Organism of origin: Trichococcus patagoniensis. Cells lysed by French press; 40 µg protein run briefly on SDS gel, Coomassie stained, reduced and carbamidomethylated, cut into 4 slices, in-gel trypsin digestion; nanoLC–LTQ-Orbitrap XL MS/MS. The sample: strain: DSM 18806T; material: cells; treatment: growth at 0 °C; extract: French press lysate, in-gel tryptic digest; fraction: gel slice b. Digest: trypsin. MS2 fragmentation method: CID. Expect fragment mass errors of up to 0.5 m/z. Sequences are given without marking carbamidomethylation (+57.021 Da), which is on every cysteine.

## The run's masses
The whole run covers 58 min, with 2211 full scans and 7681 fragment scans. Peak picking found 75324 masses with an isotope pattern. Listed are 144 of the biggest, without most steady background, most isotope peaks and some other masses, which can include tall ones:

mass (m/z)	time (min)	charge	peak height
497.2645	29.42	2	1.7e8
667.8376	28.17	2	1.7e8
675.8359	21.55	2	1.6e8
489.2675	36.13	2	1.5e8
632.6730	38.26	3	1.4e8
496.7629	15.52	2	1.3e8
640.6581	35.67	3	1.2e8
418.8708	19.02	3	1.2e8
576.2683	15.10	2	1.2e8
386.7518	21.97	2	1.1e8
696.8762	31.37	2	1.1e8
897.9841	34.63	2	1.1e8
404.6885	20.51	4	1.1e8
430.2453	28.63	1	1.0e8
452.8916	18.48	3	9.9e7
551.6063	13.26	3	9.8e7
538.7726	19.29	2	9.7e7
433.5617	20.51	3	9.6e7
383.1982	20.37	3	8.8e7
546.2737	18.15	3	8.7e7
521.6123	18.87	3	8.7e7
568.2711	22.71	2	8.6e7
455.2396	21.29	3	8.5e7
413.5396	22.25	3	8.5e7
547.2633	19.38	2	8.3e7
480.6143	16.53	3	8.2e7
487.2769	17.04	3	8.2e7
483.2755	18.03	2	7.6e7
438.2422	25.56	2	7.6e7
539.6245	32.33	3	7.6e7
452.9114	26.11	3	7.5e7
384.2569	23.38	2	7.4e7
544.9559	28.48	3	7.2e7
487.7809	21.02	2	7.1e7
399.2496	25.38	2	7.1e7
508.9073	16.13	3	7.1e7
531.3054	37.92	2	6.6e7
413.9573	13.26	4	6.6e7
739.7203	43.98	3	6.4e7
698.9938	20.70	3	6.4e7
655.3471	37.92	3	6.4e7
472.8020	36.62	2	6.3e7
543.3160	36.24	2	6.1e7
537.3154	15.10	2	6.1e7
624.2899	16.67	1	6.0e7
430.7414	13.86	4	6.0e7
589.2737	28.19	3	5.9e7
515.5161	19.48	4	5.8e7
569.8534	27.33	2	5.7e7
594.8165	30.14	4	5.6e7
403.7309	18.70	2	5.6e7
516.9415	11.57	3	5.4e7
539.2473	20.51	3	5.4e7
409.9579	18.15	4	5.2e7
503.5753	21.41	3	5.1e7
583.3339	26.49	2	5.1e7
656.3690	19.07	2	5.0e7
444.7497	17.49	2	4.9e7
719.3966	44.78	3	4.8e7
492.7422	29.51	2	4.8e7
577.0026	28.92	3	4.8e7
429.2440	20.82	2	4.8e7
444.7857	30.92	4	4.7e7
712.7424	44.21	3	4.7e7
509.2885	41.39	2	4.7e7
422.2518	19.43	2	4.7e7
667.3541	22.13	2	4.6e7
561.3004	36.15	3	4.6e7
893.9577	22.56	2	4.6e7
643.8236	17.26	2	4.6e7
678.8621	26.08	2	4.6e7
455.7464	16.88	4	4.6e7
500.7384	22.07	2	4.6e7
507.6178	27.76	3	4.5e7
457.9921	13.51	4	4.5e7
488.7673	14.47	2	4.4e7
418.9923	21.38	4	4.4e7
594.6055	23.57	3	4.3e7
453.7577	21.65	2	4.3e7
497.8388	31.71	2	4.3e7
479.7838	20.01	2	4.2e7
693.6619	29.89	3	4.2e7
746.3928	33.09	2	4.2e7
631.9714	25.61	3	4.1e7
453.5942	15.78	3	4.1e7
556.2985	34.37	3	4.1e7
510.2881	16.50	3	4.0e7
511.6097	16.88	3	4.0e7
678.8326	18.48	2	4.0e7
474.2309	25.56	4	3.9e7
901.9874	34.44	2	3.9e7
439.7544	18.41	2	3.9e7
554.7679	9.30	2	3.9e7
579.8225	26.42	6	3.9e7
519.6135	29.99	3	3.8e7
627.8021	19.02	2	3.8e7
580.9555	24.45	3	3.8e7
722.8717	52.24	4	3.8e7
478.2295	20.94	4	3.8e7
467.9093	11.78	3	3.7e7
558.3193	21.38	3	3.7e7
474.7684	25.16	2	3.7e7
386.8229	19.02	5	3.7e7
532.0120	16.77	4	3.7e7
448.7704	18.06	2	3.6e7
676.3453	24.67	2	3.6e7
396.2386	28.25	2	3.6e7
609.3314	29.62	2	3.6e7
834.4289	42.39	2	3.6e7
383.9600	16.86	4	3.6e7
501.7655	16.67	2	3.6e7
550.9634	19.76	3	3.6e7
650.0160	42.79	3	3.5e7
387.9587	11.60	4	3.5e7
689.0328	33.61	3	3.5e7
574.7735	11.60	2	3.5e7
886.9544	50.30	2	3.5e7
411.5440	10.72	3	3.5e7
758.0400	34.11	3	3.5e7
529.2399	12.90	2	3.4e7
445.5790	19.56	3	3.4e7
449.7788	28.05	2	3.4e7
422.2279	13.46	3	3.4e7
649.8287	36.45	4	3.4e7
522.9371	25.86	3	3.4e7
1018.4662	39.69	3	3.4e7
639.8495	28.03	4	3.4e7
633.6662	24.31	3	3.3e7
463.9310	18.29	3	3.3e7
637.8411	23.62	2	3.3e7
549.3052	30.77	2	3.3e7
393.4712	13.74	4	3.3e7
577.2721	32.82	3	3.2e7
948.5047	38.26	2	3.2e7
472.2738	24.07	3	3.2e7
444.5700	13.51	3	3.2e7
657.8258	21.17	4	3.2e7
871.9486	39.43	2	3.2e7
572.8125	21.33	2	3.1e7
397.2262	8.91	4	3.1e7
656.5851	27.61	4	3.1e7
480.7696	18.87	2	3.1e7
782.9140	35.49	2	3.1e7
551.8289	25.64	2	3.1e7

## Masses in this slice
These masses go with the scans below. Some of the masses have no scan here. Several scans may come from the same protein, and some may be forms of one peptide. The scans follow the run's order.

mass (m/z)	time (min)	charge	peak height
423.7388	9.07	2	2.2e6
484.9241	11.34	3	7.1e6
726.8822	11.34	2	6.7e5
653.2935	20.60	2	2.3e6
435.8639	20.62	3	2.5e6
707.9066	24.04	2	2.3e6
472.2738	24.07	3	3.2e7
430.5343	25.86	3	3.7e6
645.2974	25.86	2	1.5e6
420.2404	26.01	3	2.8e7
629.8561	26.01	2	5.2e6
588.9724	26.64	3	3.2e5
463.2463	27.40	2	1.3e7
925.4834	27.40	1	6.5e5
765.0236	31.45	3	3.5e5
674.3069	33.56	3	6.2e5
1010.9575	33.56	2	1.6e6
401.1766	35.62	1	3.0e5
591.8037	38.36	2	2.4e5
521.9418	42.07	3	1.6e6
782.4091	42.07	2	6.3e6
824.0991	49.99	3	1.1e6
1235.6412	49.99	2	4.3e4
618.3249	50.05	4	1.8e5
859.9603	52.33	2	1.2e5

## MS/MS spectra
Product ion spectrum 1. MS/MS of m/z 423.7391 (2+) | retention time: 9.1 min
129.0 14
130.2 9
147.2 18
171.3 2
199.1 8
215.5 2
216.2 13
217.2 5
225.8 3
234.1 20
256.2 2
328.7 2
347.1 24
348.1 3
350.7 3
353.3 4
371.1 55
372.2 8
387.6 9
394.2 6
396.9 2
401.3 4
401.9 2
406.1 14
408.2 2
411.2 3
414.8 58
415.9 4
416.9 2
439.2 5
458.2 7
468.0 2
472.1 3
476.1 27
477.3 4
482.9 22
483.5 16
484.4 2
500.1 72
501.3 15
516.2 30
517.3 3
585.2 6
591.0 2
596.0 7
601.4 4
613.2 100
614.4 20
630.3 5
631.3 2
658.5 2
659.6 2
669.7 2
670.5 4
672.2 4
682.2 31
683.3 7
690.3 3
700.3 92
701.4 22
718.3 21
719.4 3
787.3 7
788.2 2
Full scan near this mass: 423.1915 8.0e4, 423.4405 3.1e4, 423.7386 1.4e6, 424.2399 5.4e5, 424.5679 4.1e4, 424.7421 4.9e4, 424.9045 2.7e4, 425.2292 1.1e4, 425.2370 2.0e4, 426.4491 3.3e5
Interpretation: RVDELSK
P(correct): 99%
Assignments:
y1: 147.2
y2: 234.1
y3: 347.1
y4: 476.1
y6: 690.3
b2: 256.2
b3: 371.1
b4: 500.1
b5: 613.2
b6: 700.3
y2-H2O: 216.2
y4-H2O: 458.2
b6-H2O: 682.2
a1 or y1-H2O: 129.0
prec-H2O++: 414.8
b3 isotope: 372.2
y4 isotope: 477.3
b4 isotope: 501.3
b5 isotope: 614.4
b6 isotope: 701.4

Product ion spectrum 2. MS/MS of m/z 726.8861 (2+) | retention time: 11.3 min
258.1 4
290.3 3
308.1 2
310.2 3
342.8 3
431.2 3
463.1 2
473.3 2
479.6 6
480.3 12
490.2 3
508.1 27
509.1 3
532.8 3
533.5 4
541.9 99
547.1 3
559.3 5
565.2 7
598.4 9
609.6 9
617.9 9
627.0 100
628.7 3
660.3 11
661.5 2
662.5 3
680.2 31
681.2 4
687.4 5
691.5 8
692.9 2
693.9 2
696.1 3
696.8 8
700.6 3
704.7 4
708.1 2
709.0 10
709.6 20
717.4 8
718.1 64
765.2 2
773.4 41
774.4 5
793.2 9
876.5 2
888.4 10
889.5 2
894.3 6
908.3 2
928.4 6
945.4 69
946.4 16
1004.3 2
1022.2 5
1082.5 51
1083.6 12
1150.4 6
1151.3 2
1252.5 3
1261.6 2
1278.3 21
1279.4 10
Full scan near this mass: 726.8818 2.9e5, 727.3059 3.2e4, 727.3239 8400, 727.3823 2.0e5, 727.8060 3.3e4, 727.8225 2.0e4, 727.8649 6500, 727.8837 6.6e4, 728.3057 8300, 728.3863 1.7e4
Interpretation: AEGIHGDLTQQKR
P(correct): 99%
Assignments:
y3: 431.2
y4: 559.3
y5: 660.3
y6: 773.4
y7: 888.4
y8: 945.4
y9: 1082.5
y9++: 541.9
y10++: 598.4
y11: 1252.5
y11++: 627.0
y12++: 691.5
b3: 258.1
b5: 508.1
b6: 565.2
b7: 680.2
b8: 793.2
b9: 894.3
b11: 1150.4
y8-NH3: 928.4
y11-H2O++: 617.9
b5-H2O: 490.2
b6-H2O: 547.1
b12-NH3: 1261.6
prec-H2O++: 718.1
b5 isotope: 509.1
y5 isotope: 661.5
b7 isotope: 681.2
y6 isotope: 774.4
y7 isotope: 889.5
y8 isotope: 946.4
y9 isotope: 1083.6
b11 isotope: 1151.3

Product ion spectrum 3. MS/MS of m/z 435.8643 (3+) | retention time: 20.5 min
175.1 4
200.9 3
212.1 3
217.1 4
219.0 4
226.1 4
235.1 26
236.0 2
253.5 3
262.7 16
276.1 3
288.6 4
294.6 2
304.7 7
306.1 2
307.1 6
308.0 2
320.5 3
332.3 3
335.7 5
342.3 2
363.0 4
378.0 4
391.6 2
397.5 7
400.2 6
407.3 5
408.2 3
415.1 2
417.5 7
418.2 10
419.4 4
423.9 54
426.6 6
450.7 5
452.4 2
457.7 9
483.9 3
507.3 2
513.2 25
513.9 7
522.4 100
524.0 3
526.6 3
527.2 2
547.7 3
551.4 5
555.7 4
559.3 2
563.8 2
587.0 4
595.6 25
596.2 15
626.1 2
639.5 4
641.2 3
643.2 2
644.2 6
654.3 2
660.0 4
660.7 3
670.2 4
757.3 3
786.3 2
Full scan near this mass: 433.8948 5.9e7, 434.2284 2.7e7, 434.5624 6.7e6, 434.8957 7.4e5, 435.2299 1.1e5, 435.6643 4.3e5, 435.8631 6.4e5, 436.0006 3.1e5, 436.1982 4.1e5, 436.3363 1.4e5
Interpretation: DFEKFDTM[Oxidation]TR
P(correct): 99%
Assignments:
y1: 175.1
y2: 276.1
y4++: 262.7
y6: 786.3
y7++: 457.7
y8++: 522.4
y9++: 595.6
y8-H2O++: 513.2
a2: 235.1

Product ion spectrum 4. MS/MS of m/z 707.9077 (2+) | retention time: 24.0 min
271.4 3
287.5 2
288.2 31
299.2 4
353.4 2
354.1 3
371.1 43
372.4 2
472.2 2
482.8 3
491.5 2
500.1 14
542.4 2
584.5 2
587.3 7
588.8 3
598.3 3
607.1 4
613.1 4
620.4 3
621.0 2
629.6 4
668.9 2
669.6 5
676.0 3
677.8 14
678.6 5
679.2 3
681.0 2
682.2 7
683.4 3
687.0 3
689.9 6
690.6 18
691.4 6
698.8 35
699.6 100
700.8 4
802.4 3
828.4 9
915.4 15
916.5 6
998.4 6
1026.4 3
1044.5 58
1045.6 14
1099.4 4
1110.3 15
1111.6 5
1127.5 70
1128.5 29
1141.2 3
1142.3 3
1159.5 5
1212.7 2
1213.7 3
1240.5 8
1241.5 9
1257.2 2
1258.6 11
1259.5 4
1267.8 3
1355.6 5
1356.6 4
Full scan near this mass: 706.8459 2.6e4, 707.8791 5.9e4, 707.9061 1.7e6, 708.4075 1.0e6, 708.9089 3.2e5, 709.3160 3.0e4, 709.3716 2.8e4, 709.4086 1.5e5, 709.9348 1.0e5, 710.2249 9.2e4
Against scan 1, the neutral mass is about 568.34 Da heavier. The peaks in common include scan 1's b3, b4 and b5. Moved by the same mass: that scan's y2 to 802.4 (y7 here), y3 to 915.4 (y8 here), y4 to 1044.5 (y9 here), y6 to 1258.6 (y11 here).
Interpretation: RVDELSKGLELR
P(correct): 99%
Assignments:
y2: 288.2
y5: 587.3
y7: 802.4
y8: 915.4
y9: 1044.5
y10: 1159.5
y11: 1258.6
b3: 371.1
b4: 500.1
b5: 613.1
b7: 828.4
b9: 998.4
b10: 1127.5
b11: 1240.5
y9-H2O: 1026.4
y11-NH3: 1241.5
b3-NH3: 354.1
b6-H2O: 682.2
a4: 472.2
prec-H2O++: 698.8
y8 isotope: 916.5
y9 isotope: 1045.6
b10 isotope: 1128.5
y11 isotope: 1259.5

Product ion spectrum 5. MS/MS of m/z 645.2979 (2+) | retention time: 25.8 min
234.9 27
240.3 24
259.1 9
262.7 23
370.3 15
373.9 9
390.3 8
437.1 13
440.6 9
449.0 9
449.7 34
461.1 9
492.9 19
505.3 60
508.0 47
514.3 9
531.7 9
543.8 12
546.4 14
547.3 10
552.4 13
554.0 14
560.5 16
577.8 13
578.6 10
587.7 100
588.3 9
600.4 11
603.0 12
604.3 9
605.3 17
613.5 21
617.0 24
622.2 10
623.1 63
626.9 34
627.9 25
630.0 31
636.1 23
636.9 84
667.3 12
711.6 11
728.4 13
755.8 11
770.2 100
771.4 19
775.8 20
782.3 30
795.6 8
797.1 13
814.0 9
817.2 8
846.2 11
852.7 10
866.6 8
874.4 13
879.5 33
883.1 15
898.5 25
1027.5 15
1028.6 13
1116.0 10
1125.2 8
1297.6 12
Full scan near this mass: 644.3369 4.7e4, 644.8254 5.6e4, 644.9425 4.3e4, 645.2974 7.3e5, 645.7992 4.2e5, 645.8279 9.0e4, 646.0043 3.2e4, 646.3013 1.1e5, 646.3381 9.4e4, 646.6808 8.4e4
Compared with scan 3, this peptide measures about 15.99 Da lighter. Shifted by that mass, divided by the ion's charge: scan 3's y6 to 770.2, y7++ to 449.7, y8++ to 514.3, y9++ to 587.7.
Interpretation: DFEKFDTMTR
P(correct): 99%
Assignments:
y4: 508.0
y5: 623.1
y6: 770.2
y7: 898.5
y7++: 449.7
y8: 1027.5
y8++: 514.3
y9++: 587.7
b5: 667.3
b6: 782.3
b7: 883.1
y8-H2O++: 505.3
b3-H2O: 373.9
a2: 234.9
prec-H2O++: 636.1

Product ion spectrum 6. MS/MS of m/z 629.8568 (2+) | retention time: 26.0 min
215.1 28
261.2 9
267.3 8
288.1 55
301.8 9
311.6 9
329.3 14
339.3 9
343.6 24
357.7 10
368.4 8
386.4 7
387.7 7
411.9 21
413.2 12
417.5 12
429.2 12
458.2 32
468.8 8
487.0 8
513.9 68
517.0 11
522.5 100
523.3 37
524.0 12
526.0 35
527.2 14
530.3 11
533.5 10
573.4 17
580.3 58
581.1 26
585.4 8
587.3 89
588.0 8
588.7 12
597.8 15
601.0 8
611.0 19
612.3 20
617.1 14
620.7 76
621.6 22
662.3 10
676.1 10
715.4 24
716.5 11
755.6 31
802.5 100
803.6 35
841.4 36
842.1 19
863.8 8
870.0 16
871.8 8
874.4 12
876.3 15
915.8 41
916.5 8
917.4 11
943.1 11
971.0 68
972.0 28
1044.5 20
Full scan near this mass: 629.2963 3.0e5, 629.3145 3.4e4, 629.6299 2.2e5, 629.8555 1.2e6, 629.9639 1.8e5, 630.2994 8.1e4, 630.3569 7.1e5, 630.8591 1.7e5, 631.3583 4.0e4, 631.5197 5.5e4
Compared with scan 4, this peptide measures about 156.10 Da lighter. The peaks in common include that scan's y2, y5, y7 and y9. Moved by the same mass: that scan's b3 to 215.1 (b2 here).
Interpretation: VDELSKGLELR
P(correct): 99%
Assignments:
y2: 288.1
y4: 530.3
y5: 587.3
y6: 715.4
y7: 802.5
y8++: 458.2
y9: 1044.5
y9++: 523.3
y10++: 580.3
b2: 215.1
a4: 429.2
prec-H2O++: 620.7
y6 isotope: 716.5
y7 isotope: 803.6

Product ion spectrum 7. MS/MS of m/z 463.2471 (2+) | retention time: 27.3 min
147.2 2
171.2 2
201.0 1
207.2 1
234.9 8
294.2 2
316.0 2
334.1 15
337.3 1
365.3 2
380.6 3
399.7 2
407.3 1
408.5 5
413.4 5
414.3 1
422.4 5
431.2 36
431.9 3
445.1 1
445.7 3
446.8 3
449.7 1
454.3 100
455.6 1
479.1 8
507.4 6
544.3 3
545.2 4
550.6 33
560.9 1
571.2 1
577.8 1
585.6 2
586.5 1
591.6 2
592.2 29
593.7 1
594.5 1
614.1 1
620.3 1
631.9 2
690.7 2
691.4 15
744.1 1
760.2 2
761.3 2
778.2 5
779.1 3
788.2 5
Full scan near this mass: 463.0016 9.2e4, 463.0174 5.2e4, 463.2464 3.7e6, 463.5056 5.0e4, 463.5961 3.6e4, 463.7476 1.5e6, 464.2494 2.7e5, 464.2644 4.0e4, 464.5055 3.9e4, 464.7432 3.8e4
Interpretation: M[Oxidation]SVLNAFK
P(correct): 99%
Assignments:
y2: 294.2
y3: 365.3
y4: 479.1
y5: 592.2
y6: 691.4
y7: 778.2
b2: 234.9
b3: 334.1
prec-H2O++: 454.3

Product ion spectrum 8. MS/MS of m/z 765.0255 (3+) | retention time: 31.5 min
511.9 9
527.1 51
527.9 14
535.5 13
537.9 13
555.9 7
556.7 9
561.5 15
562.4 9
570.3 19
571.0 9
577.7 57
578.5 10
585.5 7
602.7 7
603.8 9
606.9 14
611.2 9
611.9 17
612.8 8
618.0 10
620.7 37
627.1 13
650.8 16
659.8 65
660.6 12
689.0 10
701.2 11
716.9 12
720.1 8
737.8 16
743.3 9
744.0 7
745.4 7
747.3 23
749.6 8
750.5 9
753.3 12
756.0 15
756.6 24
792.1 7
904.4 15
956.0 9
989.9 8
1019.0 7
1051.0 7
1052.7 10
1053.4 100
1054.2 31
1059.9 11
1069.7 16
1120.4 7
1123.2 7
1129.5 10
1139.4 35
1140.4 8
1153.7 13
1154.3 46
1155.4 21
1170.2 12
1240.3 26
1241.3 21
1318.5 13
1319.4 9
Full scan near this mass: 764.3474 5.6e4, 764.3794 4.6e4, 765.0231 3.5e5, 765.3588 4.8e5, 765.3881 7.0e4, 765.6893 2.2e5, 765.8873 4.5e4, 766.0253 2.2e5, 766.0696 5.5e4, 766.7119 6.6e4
Interpretation: AGKEGM[Dioxidation]SVTFVTPNEM[Oxidation]DYLR
P(correct): 35%
Assignments:
y8: 1053.4
y8++: 527.1
y9: 1154.3
y9++: 577.7
y10++: 627.1
y11++: 701.2
y17++: 1019.0
b8: 792.1
b11: 1139.4
b11++: 570.3
b12: 1240.3
b12++: 620.7
b19++: 1059.9
b19-H2O++: 1051.0
y8 isotope: 1054.2
b11 isotope: 1140.4
y9 isotope: 1155.4
b12 isotope: 1241.3

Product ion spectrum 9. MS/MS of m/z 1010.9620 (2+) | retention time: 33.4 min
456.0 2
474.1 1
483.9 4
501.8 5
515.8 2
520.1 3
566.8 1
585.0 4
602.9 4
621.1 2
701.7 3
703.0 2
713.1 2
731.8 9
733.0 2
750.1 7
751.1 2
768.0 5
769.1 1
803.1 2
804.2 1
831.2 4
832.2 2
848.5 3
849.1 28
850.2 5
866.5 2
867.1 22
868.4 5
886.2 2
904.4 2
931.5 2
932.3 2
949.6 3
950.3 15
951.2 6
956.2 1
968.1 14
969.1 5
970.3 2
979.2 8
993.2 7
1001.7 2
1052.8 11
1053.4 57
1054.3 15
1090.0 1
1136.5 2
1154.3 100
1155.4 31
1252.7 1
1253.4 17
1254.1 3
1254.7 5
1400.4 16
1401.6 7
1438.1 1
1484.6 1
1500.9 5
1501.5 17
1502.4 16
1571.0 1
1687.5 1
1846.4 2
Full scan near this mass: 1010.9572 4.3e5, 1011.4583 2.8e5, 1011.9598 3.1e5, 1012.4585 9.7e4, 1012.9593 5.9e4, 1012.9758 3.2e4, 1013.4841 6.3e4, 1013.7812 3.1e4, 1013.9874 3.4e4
Interpretation: EGM[Oxidation]SVTFVTPNEM[Oxidation]DYLR
P(correct): 99%
Assignments:
y7: 956.2
y8: 1053.4
y9: 1154.3
y10: 1253.4
y11: 1400.4
y12: 1501.5
b5: 520.1
b6: 621.1
b7: 768.0
b8: 867.1
b9: 968.1
b6-H2O: 602.9
b7-H2O: 750.1
b8-H2O: 849.1
b9-H2O: 950.3
b7-H2O isotope: 751.1
b7 isotope: 769.1
b8-H2O isotope: 850.2
b9-H2O isotope: 951.2
b9 isotope: 969.1
y8 isotope: 1054.3
y9 isotope: 1155.4
y12 isotope: 1502.4

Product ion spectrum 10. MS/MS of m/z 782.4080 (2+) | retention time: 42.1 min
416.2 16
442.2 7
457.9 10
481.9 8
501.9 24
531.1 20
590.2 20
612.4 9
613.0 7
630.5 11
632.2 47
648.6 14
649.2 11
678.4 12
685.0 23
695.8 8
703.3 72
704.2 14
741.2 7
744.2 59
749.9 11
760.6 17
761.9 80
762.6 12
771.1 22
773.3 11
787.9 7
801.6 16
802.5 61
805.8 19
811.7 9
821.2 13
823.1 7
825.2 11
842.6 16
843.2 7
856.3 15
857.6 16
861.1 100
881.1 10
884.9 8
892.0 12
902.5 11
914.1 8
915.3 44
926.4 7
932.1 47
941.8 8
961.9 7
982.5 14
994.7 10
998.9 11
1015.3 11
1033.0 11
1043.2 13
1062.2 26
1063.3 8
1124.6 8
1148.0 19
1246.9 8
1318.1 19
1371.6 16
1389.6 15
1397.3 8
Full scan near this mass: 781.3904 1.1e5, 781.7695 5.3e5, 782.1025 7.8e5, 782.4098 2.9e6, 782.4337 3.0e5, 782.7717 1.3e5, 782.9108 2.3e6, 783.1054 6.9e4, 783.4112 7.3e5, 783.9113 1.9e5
Interpretation: TGDLDFLVATDVAAR
P(correct): 99%
Assignments:
y4: 416.2
y5: 531.1
y6: 632.2
y7: 703.3
y8: 802.5
y9: 915.3
b5: 501.9
b6: 649.2
b8: 861.1
b9: 932.1
b14: 1389.6
b7-H2O: 744.2
b8-H2O: 843.2
b9-H2O: 914.1
b10-H2O: 1015.3
b14-H2O: 1371.6
prec-H2O++: 773.3
y7 isotope: 704.2

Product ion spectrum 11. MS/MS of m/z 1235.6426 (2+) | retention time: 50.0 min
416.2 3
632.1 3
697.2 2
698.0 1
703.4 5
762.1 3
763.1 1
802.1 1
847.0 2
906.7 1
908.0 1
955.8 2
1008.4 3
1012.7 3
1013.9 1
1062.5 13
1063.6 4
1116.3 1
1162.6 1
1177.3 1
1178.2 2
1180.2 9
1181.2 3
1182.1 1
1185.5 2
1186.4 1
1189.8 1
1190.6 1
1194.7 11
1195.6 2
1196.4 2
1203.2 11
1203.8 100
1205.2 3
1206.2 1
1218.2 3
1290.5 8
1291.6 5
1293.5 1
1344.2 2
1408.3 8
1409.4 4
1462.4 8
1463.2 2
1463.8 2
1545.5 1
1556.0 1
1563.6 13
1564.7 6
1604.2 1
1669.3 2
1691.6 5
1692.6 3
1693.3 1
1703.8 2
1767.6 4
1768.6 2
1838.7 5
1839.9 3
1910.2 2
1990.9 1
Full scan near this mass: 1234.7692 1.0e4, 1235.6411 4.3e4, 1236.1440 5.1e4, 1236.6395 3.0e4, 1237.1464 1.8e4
Compared with scan 10, the neutral mass is about 906.47 Da heavier. Recurring here: that scan's y4. Shifted by that mass: that scan's b5 to 1408.3 (b13 here), b8 to 1767.6 (b16 here).
Interpretation: M[Oxidation]SVLNAFKTGDLDFLVATDVAAR
P(correct): 99%
Assignments:
y4: 416.2
y10: 1062.5
y12: 1290.5
y14: 1462.4
y15: 1563.6
y16: 1691.6
b9: 1008.4
b11: 1180.2
b12: 1293.5
b13: 1408.3
b16: 1767.6
b7-NH3: 762.1
b7-NH3 isotope: 763.1
y10 isotope: 1063.6
b11 isotope: 1181.2
y12 isotope: 1291.6
b13 isotope: 1409.4
y15 isotope: 1564.7
y16 isotope: 1692.6
b16 isotope: 1768.6

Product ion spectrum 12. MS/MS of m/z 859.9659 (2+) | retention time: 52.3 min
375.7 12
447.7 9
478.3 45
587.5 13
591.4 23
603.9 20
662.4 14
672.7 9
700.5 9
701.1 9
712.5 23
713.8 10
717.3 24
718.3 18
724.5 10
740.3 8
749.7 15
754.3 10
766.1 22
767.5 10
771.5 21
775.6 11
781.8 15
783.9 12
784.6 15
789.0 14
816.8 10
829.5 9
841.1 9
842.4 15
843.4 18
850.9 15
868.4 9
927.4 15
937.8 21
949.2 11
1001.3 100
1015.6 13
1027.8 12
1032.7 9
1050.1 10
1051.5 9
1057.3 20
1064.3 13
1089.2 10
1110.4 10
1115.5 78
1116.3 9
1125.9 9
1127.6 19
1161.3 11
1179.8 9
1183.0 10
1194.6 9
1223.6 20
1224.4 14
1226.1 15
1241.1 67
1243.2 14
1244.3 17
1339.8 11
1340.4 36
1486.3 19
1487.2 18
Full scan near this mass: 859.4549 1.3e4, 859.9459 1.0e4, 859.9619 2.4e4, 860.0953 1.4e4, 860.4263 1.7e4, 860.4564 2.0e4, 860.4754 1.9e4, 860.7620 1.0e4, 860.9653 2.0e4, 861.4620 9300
Interpretation: LFDVQ[Deamidated]NPELAIVFGR
P(correct): 65%
Close rivals: LFDVQNPELAIVFGR via the M+1 peak (prob. 20%); LFDVQN[Deamidated]PELAIVFGR (prob. 5%)
Assignments under the best match:
y4: 478.3
y5: 591.4
y6: 662.4
y9: 1001.3
y10: 1115.5
y11: 1244.3
b5: 603.9
b9: 1057.3
b12: 1340.4
b6-NH3: 701.1
b10-H2O: 1110.4
prec-H2O++: 850.9
y10 isotope: 1116.3

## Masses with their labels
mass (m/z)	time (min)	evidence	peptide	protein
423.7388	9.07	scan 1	RVDELSK	cshA
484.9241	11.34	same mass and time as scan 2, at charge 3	AEGIHGDLTQQKR	cshA
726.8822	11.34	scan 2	AEGIHGDLTQQKR	cshA
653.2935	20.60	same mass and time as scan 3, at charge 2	DFEKFDTM[Oxidation]TR	cshA
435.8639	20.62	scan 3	DFEKFDTM[Oxidation]TR	cshA
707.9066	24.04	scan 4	RVDELSKGLELR	cshA
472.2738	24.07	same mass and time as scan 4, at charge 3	RVDELSKGLELR	cshA
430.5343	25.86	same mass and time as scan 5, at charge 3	DFEKFDTMTR	cshA
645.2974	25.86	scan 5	DFEKFDTMTR	cshA
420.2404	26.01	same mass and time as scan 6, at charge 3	VDELSKGLELR	cshA
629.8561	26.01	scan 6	VDELSKGLELR	cshA
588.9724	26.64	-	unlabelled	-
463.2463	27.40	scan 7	M[Oxidation]SVLNAFK	cshA
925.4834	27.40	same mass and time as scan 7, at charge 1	M[Oxidation]SVLNAFK	cshA
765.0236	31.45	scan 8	AGKEGM[Dioxidation]SVTFVTPNEM[Oxidation]DYLR (only a guess)	cshA, if the peptide is right
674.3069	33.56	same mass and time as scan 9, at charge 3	EGM[Oxidation]SVTFVTPNEM[Oxidation]DYLR	cshA
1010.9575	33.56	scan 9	EGM[Oxidation]SVTFVTPNEM[Oxidation]DYLR	cshA
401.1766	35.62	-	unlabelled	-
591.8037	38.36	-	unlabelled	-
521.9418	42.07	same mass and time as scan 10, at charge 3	TGDLDFLVATDVAAR	cshA
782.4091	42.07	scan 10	TGDLDFLVATDVAAR	cshA
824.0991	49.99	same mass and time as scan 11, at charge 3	M[Oxidation]SVLNAFKTGDLDFLVATDVAAR	cshA
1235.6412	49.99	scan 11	M[Oxidation]SVLNAFKTGDLDFLVATDVAAR	cshA
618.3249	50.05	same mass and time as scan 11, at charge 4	M[Oxidation]SVLNAFKTGDLDFLVATDVAAR	cshA
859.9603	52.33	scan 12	LFDVQ[Deamidated]NPELAIVFGR (modification uncertain)	cshA

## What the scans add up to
- Scans 1, 2, 3, 4, 5, 6, 7, 9, 10, 11 and 12: 10 peptides of DEAD-box ATP-dependent RNA helicase CshA (cshA, A0A2T5IF61). These scans cover residues 223-247, 251-262, 266-301 and 336-352 of its 524 residues. Scan 8 may belong here too.